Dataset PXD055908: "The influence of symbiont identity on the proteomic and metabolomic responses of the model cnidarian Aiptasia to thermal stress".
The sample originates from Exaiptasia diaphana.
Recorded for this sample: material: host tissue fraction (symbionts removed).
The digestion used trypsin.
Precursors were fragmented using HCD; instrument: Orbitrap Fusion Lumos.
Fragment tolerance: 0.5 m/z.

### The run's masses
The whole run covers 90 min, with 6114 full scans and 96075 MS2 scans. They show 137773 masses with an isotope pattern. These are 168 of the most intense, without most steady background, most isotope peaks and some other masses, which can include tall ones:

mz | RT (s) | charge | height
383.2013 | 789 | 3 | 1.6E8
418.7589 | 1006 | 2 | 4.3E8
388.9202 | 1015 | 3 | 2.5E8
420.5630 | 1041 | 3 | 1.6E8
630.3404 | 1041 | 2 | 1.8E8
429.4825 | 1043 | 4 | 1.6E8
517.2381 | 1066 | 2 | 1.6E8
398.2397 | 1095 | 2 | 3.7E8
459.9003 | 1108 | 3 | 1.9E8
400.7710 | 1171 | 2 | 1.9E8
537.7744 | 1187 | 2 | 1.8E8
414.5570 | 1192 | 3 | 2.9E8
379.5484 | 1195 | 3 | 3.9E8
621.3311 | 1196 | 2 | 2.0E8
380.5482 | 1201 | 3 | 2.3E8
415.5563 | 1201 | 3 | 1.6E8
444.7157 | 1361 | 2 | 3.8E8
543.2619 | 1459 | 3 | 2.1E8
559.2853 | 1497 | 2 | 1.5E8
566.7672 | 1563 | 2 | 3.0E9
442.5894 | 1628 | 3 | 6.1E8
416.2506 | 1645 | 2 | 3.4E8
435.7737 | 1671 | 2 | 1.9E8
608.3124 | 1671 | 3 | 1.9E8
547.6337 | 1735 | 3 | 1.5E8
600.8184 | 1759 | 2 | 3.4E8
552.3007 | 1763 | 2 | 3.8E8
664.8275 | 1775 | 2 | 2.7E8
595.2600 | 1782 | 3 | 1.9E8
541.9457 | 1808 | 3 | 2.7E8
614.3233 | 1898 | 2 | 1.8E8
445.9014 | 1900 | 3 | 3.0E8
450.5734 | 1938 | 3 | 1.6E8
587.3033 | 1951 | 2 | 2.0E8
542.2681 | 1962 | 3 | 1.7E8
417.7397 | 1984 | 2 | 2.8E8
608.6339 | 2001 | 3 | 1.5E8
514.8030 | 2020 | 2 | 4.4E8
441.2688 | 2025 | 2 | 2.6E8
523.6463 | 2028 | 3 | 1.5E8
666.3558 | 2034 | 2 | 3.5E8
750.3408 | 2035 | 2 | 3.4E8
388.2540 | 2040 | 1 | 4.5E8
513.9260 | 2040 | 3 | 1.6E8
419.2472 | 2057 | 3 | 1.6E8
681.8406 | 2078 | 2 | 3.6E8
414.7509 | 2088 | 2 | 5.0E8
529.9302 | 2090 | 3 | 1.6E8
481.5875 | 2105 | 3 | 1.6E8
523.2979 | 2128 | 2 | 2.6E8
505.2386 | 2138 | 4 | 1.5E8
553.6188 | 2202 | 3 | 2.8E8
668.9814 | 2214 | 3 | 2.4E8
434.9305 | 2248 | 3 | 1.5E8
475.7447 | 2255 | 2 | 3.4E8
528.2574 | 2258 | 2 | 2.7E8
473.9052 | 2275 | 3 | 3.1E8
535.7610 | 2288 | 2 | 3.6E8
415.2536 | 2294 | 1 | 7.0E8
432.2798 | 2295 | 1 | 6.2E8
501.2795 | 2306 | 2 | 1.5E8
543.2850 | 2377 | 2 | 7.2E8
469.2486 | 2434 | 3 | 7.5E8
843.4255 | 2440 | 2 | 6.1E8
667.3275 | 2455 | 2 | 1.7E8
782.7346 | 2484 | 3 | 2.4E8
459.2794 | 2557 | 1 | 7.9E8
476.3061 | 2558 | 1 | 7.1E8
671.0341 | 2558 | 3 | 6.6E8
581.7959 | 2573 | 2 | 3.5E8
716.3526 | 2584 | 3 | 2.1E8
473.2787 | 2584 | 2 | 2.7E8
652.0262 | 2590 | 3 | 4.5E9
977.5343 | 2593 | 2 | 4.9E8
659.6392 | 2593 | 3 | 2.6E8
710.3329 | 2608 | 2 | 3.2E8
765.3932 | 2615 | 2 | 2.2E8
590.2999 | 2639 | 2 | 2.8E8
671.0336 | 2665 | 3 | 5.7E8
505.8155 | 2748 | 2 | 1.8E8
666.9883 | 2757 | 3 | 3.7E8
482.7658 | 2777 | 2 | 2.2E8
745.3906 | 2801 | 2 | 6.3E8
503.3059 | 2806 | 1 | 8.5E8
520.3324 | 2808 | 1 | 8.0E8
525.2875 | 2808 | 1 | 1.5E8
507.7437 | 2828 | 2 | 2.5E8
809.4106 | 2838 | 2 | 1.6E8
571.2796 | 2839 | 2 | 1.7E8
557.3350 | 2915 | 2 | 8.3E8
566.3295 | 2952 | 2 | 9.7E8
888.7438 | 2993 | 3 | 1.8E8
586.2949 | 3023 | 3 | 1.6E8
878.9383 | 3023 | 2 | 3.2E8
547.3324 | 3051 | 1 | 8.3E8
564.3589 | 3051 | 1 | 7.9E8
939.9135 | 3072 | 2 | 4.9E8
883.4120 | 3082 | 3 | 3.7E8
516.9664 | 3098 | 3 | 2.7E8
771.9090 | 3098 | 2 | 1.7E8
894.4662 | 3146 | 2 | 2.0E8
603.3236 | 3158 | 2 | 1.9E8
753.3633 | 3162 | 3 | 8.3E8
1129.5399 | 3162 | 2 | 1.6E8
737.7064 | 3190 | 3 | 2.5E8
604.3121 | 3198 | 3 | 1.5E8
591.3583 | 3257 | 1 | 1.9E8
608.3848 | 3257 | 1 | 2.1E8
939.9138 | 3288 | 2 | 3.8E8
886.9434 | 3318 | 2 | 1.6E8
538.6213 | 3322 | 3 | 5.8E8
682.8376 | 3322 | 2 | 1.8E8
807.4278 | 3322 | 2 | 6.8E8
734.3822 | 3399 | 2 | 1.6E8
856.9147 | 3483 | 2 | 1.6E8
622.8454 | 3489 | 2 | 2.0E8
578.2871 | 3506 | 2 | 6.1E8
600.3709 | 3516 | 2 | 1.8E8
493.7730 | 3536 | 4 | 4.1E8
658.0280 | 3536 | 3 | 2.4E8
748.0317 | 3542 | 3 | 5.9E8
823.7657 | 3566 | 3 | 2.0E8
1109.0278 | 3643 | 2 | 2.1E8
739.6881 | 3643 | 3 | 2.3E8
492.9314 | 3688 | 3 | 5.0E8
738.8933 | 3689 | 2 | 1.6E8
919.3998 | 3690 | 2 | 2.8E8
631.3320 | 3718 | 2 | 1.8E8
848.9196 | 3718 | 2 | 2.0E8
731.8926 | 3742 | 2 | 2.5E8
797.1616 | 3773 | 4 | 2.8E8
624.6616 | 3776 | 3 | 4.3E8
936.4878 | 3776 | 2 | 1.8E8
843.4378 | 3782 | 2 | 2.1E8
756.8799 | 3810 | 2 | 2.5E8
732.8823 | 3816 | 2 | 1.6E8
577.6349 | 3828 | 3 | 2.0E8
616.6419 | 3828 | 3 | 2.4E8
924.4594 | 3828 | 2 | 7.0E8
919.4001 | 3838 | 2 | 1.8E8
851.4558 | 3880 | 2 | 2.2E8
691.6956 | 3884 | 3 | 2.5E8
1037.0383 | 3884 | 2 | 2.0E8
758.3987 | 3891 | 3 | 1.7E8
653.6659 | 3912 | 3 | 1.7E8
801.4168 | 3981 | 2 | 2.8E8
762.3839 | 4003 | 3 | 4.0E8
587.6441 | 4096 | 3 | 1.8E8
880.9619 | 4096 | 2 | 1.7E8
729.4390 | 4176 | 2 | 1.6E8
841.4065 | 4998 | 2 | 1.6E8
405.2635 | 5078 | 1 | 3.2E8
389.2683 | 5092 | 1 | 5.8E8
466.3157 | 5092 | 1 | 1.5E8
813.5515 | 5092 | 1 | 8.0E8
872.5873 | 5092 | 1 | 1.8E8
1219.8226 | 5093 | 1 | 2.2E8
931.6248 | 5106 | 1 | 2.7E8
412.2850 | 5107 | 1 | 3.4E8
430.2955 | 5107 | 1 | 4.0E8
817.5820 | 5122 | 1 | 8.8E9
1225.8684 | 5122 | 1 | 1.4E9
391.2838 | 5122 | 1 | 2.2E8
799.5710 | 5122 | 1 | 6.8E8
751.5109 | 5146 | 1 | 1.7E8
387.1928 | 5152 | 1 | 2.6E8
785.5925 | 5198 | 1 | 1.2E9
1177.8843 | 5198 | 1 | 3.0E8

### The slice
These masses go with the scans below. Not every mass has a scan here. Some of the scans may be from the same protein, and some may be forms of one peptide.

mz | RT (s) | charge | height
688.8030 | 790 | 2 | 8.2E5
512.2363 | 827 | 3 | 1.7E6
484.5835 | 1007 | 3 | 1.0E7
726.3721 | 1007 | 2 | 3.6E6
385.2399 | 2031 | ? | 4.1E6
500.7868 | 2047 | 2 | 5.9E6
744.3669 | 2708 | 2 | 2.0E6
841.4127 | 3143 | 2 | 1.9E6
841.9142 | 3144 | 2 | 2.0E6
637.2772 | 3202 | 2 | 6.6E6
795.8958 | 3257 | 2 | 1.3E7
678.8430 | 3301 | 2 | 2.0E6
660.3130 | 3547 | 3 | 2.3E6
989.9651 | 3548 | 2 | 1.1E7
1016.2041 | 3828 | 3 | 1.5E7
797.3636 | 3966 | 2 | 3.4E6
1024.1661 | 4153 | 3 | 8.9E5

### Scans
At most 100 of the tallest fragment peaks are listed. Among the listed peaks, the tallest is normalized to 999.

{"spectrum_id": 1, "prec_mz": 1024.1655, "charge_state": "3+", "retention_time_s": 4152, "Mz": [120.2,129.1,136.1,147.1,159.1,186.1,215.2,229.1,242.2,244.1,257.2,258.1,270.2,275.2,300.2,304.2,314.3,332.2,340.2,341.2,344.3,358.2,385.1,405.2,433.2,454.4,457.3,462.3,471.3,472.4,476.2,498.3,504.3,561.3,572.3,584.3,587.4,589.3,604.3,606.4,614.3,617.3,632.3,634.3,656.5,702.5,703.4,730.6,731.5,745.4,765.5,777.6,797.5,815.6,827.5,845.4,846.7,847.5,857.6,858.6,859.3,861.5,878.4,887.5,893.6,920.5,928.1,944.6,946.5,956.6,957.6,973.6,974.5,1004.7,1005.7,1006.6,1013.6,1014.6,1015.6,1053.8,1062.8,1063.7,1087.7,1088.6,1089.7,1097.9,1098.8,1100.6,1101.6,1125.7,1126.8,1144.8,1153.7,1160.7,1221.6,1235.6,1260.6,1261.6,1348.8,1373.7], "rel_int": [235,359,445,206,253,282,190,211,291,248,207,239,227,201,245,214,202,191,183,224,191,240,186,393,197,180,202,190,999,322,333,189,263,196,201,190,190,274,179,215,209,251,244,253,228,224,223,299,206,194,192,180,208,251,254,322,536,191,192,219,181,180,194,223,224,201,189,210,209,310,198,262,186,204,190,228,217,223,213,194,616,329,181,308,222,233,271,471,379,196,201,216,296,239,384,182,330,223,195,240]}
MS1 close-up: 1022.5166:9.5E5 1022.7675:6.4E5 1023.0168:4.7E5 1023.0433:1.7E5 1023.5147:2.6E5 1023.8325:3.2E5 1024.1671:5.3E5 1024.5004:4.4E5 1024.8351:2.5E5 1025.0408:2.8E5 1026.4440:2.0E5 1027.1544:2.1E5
Peptide call: GDGQYLIQAPDGYPFVLFDKDSGDPVQK picked at isotope +1
Reliability: very high, 99%
Lower-ranked matches: none
From: VOC domain-containing protein (A0A913Y5P7)
Peaks accounted for:
- y1, 147.1
- y2, 275.2
- y4, 471.3
- y7, 730.6
- y8, 845.4
- y9, 973.6
- y10, 1088.6
- y11, 1235.6
- y12, 1348.8
- y15++, 846.7
- y16++, 928.1
- y17++, 956.6
- y19++, 1062.8
- b4, 358.2
- b6, 634.3
- b9, 946.5
- b16++, 861.5
- y1-H2O, 129.1
- y2-H2O, 257.2
- y8-H2O, 827.5
- b4-H2O, 340.2
- b4-NH3, 341.2
- b6-NH3, 617.3
- Imm-F, 120.2
- Imm-Y, 136.1
- y4 13C, 472.4
- y9 13C, 974.5
- y10 13C, 1089.7

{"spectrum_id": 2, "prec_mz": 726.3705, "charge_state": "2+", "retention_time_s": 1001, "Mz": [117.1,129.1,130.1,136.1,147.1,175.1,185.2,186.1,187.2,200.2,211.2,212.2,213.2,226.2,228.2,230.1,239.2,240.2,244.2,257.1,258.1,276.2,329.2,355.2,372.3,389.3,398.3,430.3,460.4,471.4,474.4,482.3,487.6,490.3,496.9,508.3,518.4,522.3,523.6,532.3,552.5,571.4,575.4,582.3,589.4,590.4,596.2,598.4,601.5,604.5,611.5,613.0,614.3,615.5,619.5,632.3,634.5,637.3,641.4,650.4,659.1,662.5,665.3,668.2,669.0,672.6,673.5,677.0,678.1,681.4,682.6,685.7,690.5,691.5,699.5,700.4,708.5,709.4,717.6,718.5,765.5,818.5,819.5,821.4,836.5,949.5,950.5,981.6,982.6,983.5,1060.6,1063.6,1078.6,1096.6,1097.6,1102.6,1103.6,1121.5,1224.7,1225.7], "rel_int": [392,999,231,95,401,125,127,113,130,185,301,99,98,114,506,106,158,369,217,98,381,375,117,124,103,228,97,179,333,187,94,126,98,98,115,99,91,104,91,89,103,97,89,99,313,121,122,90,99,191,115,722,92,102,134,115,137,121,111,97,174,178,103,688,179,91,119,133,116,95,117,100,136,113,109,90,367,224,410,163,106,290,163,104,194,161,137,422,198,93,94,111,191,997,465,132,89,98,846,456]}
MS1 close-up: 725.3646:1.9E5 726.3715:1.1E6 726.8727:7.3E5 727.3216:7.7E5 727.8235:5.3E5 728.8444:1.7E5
Peptide call: VQKDYTQEAIEK
Reliability: very high, 99%
Lower-ranked matches: none
From: Enoyl-CoA delta isomerase 1, mitochondrial (A0A913X8H1)
Peaks accounted for:
- y1, 147.1
- y2, 276.2
- y3, 389.3
- y4, 460.4
- y5, 589.4
- y7, 818.5
- y8, 981.6
- y9, 1096.6
- y10, 1224.7
- y10++, 613.0
- y11++, 677.0
- b2, 228.2
- b4, 471.4
- b5, 634.5
- b9, 1063.6
- y1-H2O, 129.1
- y3-NH3, 372.3
- y5-H2O, 571.4
- y9-H2O, 1078.6
- b2-NH3, 211.2
- a2, 200.2
- Imm-Y, 136.1
- y5 13C, 590.4
- y7 13C, 819.5
- y8 13C, 982.6
- y9 13C, 1097.6
- y10 13C, 1225.7

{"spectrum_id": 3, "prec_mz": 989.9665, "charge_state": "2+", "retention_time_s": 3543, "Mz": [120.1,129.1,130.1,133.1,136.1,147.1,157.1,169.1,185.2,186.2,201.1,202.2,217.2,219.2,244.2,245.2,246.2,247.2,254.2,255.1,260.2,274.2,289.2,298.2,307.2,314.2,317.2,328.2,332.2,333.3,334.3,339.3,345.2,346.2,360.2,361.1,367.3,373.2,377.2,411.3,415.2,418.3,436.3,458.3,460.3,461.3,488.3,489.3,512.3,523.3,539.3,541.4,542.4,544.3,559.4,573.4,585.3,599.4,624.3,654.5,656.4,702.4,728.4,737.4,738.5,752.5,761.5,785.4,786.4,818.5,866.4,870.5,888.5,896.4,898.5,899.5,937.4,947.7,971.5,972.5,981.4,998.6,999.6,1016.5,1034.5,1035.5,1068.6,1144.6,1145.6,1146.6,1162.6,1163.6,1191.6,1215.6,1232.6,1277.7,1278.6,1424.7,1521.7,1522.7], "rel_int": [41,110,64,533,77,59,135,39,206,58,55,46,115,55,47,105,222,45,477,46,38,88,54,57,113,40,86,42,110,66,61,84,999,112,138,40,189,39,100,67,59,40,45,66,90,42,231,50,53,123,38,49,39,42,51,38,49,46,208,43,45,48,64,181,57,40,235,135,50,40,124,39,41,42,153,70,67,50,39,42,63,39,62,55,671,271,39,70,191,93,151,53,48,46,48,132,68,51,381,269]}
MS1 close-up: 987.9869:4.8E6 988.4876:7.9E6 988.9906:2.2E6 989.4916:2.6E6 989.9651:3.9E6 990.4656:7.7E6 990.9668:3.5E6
Peptide call: ALC(+57.02)IPFDQPAEITSEC(+57.02)K
Reliability: very high, 99%
Lower-ranked matches: none
From: Bifunctional glutamate/proline--tRNA ligase (A0A913YA95)
Peaks accounted for:
- y1, 147.1
- y2, 307.2
- y3, 436.3
- y4, 523.3
- y5, 624.3
- y6, 737.4
- y7, 866.4
- y8, 937.4
- y9, 1034.5
- y10, 1162.6
- y11, 1277.7
- y12, 1424.7
- y13, 1521.7
- y13++, 761.5
- b2, 185.2
- b3, 345.2
- b4, 458.3
- b6, 702.4
- y1-H2O, 129.1
- y2-H2O, 289.2
- y3-H2O, 418.3
- y8-H2O++, 460.3
- y9-H2O, 1016.5
- y10-H2O, 1144.6
- y10-NH3, 1145.6
- a2, 157.1
- a3, 317.2
- Imm-F, 120.1
- y6 13C, 738.5
- y9 13C, 1035.5
- y10-NH3 13C, 1146.6
- y10 13C, 1163.6
- y11 13C, 1278.6
- y13 13C, 1522.7

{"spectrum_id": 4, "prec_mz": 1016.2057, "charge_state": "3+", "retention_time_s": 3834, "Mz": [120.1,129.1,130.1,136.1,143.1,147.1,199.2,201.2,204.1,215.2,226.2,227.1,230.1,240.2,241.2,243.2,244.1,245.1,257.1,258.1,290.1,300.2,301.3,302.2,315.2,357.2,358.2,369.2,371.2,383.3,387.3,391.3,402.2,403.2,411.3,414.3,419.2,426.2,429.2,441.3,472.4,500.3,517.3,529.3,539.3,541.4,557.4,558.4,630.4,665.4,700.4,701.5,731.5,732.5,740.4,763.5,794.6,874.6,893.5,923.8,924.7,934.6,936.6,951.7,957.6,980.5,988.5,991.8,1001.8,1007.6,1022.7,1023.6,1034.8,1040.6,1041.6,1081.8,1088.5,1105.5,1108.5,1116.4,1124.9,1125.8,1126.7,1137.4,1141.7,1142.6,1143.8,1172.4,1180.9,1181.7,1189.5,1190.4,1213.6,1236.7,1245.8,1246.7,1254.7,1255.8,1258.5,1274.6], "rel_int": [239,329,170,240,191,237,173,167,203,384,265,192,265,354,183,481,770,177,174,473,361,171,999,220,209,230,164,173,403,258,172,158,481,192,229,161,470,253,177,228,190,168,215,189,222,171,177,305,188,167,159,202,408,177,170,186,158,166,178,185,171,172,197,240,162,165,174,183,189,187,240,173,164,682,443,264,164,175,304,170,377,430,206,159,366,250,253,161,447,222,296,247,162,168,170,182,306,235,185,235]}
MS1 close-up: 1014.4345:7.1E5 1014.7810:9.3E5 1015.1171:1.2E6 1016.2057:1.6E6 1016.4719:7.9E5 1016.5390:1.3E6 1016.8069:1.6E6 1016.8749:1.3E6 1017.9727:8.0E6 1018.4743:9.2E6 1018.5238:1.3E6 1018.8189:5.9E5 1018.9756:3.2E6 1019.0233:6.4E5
Peptide call: IEQEGIQSSVQNAGHTILTPLVTLDTPGK
Reliability: very high, 99%
Lower-ranked matches: none
From: VOC domain-containing protein (A0A913Y5P7)
Peaks accounted for:
- y1, 147.1
- y2, 204.1
- y3, 301.3
- y4, 402.2
- y5, 517.3
- y6, 630.4
- y7, 731.5
- y10, 1040.6
- y11, 1141.7
- y12, 1254.7
- y19++, 988.5
- y21++, 1081.8
- y22++, 1124.9
- y23++, 1189.5
- y24++, 1245.8
- y25++, 1274.6
- b2, 243.2
- b3, 371.2
- b4, 500.3
- b5, 557.4
- y1-H2O, 129.1
- b5-H2O, 539.3
- a2, 215.2
- a5, 529.3
- y7 13C, 732.5
- y10 13C, 1041.6
- y11 13C, 1142.6
- y12 13C, 1255.8

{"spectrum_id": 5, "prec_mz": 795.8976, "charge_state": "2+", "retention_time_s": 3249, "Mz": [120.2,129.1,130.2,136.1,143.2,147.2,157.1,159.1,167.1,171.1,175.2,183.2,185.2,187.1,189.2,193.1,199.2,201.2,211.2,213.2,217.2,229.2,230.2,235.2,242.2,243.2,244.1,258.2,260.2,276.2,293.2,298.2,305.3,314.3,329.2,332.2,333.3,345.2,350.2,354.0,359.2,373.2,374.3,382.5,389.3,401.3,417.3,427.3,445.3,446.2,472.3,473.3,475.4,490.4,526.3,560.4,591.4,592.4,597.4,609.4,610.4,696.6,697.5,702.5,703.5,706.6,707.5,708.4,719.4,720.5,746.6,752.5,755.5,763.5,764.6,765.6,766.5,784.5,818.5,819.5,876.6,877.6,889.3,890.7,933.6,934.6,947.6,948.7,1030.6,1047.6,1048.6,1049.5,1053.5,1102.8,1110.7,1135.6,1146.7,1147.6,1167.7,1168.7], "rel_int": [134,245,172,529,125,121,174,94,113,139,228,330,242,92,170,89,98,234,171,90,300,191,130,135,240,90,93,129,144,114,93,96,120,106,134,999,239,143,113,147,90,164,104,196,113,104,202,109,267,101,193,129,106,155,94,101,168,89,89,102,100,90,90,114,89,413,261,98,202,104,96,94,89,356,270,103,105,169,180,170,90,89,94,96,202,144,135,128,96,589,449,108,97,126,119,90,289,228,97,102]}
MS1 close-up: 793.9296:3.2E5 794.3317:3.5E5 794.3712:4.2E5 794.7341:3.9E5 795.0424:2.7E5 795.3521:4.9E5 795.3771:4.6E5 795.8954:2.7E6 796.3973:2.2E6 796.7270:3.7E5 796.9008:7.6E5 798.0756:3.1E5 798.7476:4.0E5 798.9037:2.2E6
Peptide call: SEDLVNDVQTTLEK
Reliability: very high, 99%
Lower-ranked matches: none
From: Bifunctional glutamate/proline--tRNA ligase (A0A913YA95)
Peaks accounted for:
- y1, 147.2
- y2, 276.2
- y3, 389.3
- y4, 490.4
- y5, 591.4
- y6, 719.4
- y7, 818.5
- y8, 933.6
- y9, 1047.6
- y10, 1146.7
- b2, 217.2
- b3, 332.2
- b4, 445.3
- y2-H2O, 258.2
- y4-H2O, 472.3
- y6-NH3, 702.5
- y9-NH3, 1030.6
- b2-H2O, 199.2
- b3-H2O, 314.3
- b4-H2O, 427.3
- b5-H2O, 526.3
- a2, 189.2
- a4, 417.3
- b4 13C, 446.2
- y6 13C, 720.5
- y8 13C, 934.6
- y9 13C, 1048.6
- y10 13C, 1147.6

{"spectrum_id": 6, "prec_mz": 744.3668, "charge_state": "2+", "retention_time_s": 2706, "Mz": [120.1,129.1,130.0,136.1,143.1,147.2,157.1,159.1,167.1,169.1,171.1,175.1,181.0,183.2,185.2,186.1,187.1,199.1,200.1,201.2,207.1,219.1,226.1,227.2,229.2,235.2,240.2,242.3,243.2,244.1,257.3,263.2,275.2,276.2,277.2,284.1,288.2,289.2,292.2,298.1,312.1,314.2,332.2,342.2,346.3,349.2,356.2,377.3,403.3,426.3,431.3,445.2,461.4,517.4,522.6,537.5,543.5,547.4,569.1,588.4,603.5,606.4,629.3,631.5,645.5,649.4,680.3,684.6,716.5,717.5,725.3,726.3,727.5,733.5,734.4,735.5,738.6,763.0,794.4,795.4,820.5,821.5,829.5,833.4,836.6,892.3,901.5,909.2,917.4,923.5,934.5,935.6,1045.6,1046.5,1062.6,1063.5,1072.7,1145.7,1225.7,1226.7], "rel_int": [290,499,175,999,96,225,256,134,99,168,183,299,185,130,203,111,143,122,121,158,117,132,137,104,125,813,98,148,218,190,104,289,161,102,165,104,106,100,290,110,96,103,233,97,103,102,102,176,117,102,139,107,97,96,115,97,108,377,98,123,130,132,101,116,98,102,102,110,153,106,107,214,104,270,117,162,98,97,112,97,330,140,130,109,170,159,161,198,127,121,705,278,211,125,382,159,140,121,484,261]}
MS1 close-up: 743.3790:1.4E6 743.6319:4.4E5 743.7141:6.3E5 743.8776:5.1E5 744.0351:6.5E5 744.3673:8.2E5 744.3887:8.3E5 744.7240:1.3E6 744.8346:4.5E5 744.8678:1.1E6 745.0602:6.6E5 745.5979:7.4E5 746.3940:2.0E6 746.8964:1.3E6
Peptide call: YVYQNSWGLTTR
Reliability: very high, 99%
Lower-ranked matches: none
From: Bifunctional glutamate/proline--tRNA ligase (A0A913YA95)
Peaks accounted for:
- y1, 175.1
- y2, 276.2
- y3, 377.3
- y5, 547.4
- y6, 733.5
- y7, 820.5
- y8, 934.5
- y9, 1062.6
- y10, 1225.7
- b2, 263.2
- b3, 426.3
- y1-H2O, 157.1
- y6-NH3, 716.5
- y9-NH3, 1045.6
- a2, 235.2
- precursor-H2O++, 735.5
- Imm-W, 159.1
- y6 13C, 734.4
- y7 13C, 821.5
- y8 13C, 935.6
- y9-NH3 13C, 1046.5
- y9 13C, 1063.5
- y10 13C, 1226.7

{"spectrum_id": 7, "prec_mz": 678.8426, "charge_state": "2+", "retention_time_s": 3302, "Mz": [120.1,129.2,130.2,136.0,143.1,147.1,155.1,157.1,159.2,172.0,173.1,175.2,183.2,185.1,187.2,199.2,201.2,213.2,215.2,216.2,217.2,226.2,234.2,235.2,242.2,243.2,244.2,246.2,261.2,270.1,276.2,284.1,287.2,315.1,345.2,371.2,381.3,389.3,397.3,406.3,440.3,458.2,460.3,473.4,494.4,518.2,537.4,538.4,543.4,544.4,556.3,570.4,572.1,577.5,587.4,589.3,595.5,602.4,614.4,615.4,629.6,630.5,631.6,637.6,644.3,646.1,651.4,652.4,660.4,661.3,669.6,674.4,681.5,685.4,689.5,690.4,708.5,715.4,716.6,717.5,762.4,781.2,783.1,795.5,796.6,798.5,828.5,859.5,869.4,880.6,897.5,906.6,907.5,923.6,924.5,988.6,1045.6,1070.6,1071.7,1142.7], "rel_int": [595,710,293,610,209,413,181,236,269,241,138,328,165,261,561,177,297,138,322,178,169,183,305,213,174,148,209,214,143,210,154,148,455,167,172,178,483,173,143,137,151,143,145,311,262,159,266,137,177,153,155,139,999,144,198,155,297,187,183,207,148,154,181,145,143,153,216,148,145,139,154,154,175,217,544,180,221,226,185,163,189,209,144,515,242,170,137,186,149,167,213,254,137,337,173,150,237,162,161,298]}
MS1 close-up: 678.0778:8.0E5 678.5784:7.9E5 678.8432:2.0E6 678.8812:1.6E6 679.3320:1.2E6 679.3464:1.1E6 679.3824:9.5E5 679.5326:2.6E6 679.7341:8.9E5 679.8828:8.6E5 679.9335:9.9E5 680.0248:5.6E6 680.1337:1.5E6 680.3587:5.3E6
Peptide call: GNDFQSITIFSK
Reliability: very high, 99%
Lower-ranked matches: none
From: VOC domain-containing protein (A0A913Y5P7)
Peaks accounted for:
- y1, 147.1
- y2, 234.2
- y3, 381.3
- y4, 494.4
- y5, 595.5
- y6, 708.5
- y7, 795.5
- y8, 923.6
- y9, 1070.6
- b2, 172.0
- b3, 287.2
- b7, 762.4
- y1-H2O, 129.2
- y8-NH3, 906.6
- b2-NH3, 155.1
- b3-NH3, 270.1
- Imm-F, 120.1
- y7 13C, 796.6
- y8-NH3 13C, 907.5
- y8 13C, 924.5

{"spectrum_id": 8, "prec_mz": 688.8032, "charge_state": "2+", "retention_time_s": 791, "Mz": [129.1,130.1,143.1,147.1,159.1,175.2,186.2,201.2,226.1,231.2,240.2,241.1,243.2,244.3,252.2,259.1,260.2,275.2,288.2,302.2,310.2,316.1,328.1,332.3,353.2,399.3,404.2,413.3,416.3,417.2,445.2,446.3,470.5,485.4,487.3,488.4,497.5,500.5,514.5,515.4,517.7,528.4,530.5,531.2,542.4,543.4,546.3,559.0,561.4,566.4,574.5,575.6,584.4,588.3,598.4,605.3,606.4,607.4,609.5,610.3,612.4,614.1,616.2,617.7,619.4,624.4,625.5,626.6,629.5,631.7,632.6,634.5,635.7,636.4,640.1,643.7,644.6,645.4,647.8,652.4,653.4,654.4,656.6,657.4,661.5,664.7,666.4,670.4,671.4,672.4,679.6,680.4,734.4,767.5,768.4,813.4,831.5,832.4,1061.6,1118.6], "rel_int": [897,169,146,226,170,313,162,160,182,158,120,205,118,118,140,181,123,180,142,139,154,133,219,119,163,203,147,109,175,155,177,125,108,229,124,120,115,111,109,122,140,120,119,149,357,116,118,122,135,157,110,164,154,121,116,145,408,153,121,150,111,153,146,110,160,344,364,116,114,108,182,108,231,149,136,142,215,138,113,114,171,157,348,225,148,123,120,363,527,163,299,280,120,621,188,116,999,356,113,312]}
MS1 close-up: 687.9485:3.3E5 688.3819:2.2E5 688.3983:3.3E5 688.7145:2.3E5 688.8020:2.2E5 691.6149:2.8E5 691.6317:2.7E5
Peptide call: EESAEPGAPSM(+15.99)GAK
Reliability: high, 95%
Lower-ranked matches: none
From: Bifunctional glutamate/proline--tRNA ligase (A0A913YA95)
Peaks accounted for:
- y1, 147.1
- y3, 275.2
- y6, 606.4
- y8, 734.4
- y9, 831.5
- y12, 1118.6
- y13++, 624.4
- b2, 259.1
- b5, 546.3
- y1-H2O, 129.1
- y2-NH3, 201.2
- b2-H2O, 241.1
- b3-H2O, 328.1
- b4-H2O, 399.3
- b5-H2O, 528.4
- a2, 231.2
- y6 13C, 607.4
- y9 13C, 832.4

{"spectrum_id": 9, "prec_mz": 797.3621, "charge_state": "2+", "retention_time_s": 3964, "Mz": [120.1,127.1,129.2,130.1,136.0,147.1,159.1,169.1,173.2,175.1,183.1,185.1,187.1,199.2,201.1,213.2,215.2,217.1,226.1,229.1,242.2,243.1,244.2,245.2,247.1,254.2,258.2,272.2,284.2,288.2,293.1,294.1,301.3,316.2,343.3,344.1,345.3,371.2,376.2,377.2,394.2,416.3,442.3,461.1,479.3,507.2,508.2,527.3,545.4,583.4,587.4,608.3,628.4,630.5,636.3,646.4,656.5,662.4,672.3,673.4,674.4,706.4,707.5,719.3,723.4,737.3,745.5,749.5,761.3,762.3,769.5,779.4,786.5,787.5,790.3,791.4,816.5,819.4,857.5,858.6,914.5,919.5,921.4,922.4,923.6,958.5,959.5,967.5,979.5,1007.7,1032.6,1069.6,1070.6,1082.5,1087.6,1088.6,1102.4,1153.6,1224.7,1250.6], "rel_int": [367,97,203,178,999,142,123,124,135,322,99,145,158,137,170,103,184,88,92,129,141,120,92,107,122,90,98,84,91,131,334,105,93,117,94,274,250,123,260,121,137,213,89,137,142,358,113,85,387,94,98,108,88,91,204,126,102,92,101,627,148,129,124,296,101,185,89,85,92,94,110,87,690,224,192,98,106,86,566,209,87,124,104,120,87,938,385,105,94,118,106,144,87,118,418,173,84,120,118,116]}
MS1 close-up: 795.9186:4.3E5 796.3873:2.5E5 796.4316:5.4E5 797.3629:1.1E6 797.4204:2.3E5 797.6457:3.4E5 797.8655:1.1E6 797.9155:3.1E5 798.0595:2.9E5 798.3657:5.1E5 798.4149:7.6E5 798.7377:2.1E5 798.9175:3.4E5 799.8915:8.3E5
Peptide call: C(+39.99)AEYETALQEAGIR
Reliability: moderate, 75%
Lower-ranked matches: none
From: Bifunctional glutamate/proline--tRNA ligase (A0A913YA95), if the peptide is right
Peaks accounted for:
- y1, 175.1
- y2, 288.2
- y3, 345.3
- y4, 416.3
- y5, 545.4
- y6, 673.4
- y7, 786.5
- y8, 857.5
- y9, 958.5
- y10, 1087.6
- y11, 1250.6
- b2, 215.2
- b3, 344.1
- b4, 507.2
- b5, 636.3
- b6, 737.3
- b8, 921.4
- y7-NH3, 769.5
- y10-H2O, 1069.6
- b6-H2O, 719.3
- b7-H2O, 790.3
- a2, 187.1
- a3, 316.2
- a5, 608.3
- Imm-Y, 136.0
- b4 13C, 508.2
- y6 13C, 674.4
- y7 13C, 787.5
- b7-H2O 13C, 791.4
- y8 13C, 858.6
- y9 13C, 959.5
- y10 13C, 1088.6

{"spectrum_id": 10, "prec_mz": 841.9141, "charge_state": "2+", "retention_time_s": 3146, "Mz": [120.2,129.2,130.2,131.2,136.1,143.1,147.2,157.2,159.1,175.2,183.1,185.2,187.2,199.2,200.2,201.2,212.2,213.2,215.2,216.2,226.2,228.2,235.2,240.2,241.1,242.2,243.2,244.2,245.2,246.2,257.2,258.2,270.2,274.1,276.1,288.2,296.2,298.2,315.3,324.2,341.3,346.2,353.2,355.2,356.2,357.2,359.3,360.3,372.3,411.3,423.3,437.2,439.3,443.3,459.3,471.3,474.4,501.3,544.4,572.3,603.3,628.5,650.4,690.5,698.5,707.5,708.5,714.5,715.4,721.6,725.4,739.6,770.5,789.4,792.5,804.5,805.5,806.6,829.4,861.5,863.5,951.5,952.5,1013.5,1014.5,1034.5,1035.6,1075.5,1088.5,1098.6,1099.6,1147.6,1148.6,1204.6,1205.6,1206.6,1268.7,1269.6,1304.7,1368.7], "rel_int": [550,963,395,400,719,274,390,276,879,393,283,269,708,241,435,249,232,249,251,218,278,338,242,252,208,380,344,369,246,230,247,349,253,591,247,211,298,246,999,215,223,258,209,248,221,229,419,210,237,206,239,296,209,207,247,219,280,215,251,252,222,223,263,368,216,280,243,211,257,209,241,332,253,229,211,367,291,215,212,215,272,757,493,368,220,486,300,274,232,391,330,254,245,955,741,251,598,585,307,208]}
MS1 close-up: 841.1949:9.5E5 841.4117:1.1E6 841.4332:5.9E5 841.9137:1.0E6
Peptide call: SVQVGLM(+15.99)FNSEDALR picked at isotope +1
Reliability: very high, 99%
Lower-ranked matches: none
From: Enoyl-CoA delta isomerase 1, mitochondrial (A0A913X8H1)
Peaks accounted for:
- y1, 175.2
- y2, 288.2
- y3, 359.3
- y4, 474.4
- y5, 603.3
- y6, 690.5
- y7, 804.5
- y8, 951.5
- y9, 1098.6
- y11, 1268.7
- b2, 187.2
- b3, 315.3
- b5, 471.3
- y1-H2O, 157.2
- y2-H2O, 270.2
- y3-H2O, 341.3
- b3-NH3, 298.2
- b7-NH3, 714.5
- b8-NH3, 861.5
- a2, 159.1
- a5, 443.3
- Imm-F, 120.2
- y8 13C, 952.5
- y9 13C, 1099.6
- y11 13C, 1269.6

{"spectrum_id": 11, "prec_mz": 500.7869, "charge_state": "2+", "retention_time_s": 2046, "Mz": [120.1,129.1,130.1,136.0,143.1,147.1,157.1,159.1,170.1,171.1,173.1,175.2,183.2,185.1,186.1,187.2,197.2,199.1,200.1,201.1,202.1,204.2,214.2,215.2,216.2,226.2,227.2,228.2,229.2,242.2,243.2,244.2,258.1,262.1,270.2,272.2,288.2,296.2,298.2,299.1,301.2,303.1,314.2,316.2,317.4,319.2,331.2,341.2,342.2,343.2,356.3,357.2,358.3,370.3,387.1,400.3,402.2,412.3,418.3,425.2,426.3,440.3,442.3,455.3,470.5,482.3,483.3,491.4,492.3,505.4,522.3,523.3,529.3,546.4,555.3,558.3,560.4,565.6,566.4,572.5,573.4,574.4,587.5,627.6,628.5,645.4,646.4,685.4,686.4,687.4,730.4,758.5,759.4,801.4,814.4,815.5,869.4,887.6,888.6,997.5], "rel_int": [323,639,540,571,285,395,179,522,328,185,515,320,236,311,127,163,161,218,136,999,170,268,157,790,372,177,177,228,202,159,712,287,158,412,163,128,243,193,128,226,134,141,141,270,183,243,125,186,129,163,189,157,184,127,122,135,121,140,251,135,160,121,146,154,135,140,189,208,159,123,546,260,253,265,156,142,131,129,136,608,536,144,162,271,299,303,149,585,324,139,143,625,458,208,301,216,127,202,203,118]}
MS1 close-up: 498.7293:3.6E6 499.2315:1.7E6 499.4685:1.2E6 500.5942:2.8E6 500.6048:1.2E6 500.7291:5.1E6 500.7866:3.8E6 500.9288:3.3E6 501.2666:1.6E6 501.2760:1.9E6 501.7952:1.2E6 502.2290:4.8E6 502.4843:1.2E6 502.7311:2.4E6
Peptide call: LELVQVDGK
Reliability: very high, 99%
Lower-ranked matches: none
From: VOC domain-containing protein (A0A913Y5P7)
Peaks accounted for:
- y1, 147.1
- y2, 204.2
- y3, 319.2
- y4, 418.3
- y5, 546.4
- y6, 645.4
- y7, 758.5
- y8, 887.6
- b2, 243.2
- b3, 356.3
- b4, 455.3
- y1-H2O, 129.1
- y3-H2O, 301.2
- b5-NH3, 566.4
- a2, 215.2
- y6 13C, 646.4

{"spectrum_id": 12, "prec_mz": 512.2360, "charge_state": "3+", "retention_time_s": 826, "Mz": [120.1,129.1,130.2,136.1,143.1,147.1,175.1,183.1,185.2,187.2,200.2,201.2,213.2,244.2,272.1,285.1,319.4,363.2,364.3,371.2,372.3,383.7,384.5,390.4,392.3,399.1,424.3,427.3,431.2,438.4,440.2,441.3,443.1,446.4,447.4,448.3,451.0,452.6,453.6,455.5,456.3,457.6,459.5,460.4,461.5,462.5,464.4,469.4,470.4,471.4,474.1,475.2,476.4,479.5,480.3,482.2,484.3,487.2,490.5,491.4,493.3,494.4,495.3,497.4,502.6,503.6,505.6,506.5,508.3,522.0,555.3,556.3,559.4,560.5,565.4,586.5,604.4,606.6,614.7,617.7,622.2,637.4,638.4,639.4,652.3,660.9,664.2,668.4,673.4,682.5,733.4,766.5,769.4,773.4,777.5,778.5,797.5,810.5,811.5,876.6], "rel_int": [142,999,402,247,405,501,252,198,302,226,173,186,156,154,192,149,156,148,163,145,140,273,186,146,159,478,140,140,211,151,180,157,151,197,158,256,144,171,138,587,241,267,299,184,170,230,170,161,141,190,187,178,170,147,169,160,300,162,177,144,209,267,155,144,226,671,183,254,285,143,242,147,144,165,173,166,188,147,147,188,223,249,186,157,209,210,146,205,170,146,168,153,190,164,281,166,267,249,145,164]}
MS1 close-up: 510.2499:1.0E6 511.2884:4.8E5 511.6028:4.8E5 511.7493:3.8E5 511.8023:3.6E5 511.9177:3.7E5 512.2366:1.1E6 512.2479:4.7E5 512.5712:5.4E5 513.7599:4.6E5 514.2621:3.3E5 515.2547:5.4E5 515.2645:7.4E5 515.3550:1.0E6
Peptide call: TLRHEEFEEGC(+57.02)K
Reliability: very high, 99%
Lower-ranked matches: none
From: VOC domain-containing protein (A0A913Y5P7)
Peaks accounted for:
- y1, 147.1
- y3, 364.3
- y4, 493.3
- y5, 622.2
- y6, 769.4
- y10++, 660.9
- b3, 371.2
- b4, 508.3
- b5, 637.4
- b6, 766.5
- b8++, 522.0
- b9++, 586.5
- y1-H2O, 129.1
- a2, 187.2
- Imm-F, 120.1

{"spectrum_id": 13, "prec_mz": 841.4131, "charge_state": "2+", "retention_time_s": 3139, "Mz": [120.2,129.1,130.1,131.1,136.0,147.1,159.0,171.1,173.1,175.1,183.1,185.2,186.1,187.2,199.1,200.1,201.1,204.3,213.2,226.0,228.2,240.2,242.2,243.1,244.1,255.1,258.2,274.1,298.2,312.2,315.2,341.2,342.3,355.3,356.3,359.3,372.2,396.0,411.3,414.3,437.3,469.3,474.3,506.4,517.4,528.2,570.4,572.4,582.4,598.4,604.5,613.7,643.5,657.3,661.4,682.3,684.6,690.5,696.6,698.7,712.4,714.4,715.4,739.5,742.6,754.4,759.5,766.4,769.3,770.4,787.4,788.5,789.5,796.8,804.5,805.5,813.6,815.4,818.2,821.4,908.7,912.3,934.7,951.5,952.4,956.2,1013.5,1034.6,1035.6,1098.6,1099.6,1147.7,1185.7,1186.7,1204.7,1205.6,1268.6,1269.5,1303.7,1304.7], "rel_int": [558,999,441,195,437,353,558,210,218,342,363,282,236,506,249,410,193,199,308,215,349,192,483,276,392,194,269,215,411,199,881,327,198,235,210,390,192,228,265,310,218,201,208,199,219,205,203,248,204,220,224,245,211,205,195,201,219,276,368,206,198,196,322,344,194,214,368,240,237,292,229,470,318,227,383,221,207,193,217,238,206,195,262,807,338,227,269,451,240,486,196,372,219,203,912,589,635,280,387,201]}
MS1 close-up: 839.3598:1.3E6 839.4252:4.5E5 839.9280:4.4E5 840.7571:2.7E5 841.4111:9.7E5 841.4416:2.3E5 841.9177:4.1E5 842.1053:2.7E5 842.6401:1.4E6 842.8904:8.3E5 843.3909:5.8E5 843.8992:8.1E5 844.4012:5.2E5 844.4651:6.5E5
Peptide call: SVQVGLM(+15.99)FNSEDALR
Reliability: very high, 99%
Lower-ranked matches: none
From: Enoyl-CoA delta isomerase 1, mitochondrial (A0A913X8H1)
Peaks accounted for:
- y1, 175.1
- y3, 359.3
- y4, 474.3
- y6, 690.5
- y7, 804.5
- y8, 951.5
- y9, 1098.6
- y11, 1268.6
- y12++, 684.6
- b2, 187.2
- b3, 315.2
- b4, 414.3
- y3-H2O, 341.2
- y7-NH3, 787.4
- b3-NH3, 298.2
- b7-NH3, 714.4
- a2, 159.0
- Imm-F, 120.2
- y7 13C, 805.5
- y8 13C, 952.4
- y9 13C, 1099.6
- y11 13C, 1269.5

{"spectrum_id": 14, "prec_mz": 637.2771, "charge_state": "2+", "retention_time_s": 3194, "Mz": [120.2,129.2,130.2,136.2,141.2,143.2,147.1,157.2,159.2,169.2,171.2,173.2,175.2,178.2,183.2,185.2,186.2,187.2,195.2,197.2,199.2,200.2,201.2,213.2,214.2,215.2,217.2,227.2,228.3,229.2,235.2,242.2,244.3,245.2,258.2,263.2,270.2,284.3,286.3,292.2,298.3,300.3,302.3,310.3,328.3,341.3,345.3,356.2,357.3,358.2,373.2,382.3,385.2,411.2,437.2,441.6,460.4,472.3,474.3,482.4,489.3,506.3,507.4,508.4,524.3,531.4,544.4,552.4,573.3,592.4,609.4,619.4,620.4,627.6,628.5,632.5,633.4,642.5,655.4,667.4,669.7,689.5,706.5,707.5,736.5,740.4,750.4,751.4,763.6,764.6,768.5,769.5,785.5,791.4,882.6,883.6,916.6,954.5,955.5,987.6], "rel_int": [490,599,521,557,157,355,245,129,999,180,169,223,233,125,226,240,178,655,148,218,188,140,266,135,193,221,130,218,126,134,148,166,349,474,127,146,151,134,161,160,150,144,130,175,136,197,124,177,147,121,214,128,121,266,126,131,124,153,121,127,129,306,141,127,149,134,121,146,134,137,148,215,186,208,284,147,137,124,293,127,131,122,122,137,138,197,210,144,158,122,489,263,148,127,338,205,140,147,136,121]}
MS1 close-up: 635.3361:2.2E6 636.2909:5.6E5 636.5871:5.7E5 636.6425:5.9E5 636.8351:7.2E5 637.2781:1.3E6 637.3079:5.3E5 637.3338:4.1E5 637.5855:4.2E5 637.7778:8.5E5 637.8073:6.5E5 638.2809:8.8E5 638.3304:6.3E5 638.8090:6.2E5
Peptide call: GHDTPFIWGED
Reliability: high, 85%
Lower-ranked matches: none
From: Enoyl-CoA delta isomerase 1, mitochondrial (A0A913X8H1)
Peaks accounted for:
- y2, 263.2
- y4, 506.3
- y5, 619.4
- b2, 195.2
- b3, 310.3
- b4, 411.2
- b6, 655.4
- b7, 768.5
- b8, 954.5
- b3-H2O, 292.2
- b7-H2O, 750.4
- precursor-H2O++, 628.5
- Imm-F, 120.2
- Imm-W, 159.2
- b7 13C, 769.5

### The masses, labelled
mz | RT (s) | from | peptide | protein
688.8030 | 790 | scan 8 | EESAEPGAPSM(+15.99)GAK | Bifunctional glutamate/proline--tRNA ligase (A0A913YA95)
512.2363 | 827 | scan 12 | TLRHEEFEEGC(+57.02)K | VOC domain-containing protein (A0A913Y5P7)
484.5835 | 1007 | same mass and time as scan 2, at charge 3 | VQKDYTQEAIEK | Enoyl-CoA delta isomerase 1, mitochondrial (A0A913X8H1)
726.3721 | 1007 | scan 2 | VQKDYTQEAIEK | Enoyl-CoA delta isomerase 1, mitochondrial (A0A913X8H1)
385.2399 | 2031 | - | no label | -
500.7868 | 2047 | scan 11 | LELVQVDGK | VOC domain-containing protein (A0A913Y5P7)
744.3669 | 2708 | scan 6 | YVYQNSWGLTTR | Bifunctional glutamate/proline--tRNA ligase (A0A913YA95)
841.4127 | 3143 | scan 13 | SVQVGLM(+15.99)FNSEDALR | Enoyl-CoA delta isomerase 1, mitochondrial (A0A913X8H1)
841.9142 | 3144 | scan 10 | SVQVGLM(+15.99)FNSEDALR picked at isotope +1 | Enoyl-CoA delta isomerase 1, mitochondrial (A0A913X8H1)
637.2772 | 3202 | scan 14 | GHDTPFIWGED | Enoyl-CoA delta isomerase 1, mitochondrial (A0A913X8H1)
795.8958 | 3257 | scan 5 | SEDLVNDVQTTLEK | Bifunctional glutamate/proline--tRNA ligase (A0A913YA95)
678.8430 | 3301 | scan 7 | GNDFQSITIFSK | VOC domain-containing protein (A0A913Y5P7)
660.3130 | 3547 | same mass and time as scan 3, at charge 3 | ALC(+57.02)IPFDQPAEITSEC(+57.02)K | Bifunctional glutamate/proline--tRNA ligase (A0A913YA95)
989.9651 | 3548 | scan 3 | ALC(+57.02)IPFDQPAEITSEC(+57.02)K | Bifunctional glutamate/proline--tRNA ligase (A0A913YA95)
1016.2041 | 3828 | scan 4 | IEQEGIQSSVQNAGHTILTPLVTLDTPGK | VOC domain-containing protein (A0A913Y5P7)
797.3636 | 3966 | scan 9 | C(+39.99)AEYETALQEAGIR (uncertain) | Bifunctional glutamate/proline--tRNA ligase (A0A913YA95), if the peptide is right
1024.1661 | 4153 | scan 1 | GDGQYLIQAPDGYPFVLFDKDSGDPVQK picked at isotope +1 | VOC domain-containing protein (A0A913Y5P7)

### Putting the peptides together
- Scans 1, 4, 7, 11 and 12: 5 peptides of VOC domain-containing protein (A0A913Y5P7). These scans cover residues 31-42, 83-94, 111-138, 180-188 and 205-233 of its 292 residues.
- Scans 2, 10, 13 and 14: 3 peptides of Enoyl-CoA delta isomerase 1, mitochondrial (A0A913X8H1). These scans cover residues 198-212, 274-285 and 294-304 of its 304 residues.
- Scans 3, 5, 6 and 8: 4 peptides of Bifunctional glutamate/proline--tRNA ligase (A0A913YA95). These scans cover residues 1221-1232, 1348-1361 and 1418-1448 of its 1468 residues. Scan 9 may belong here too.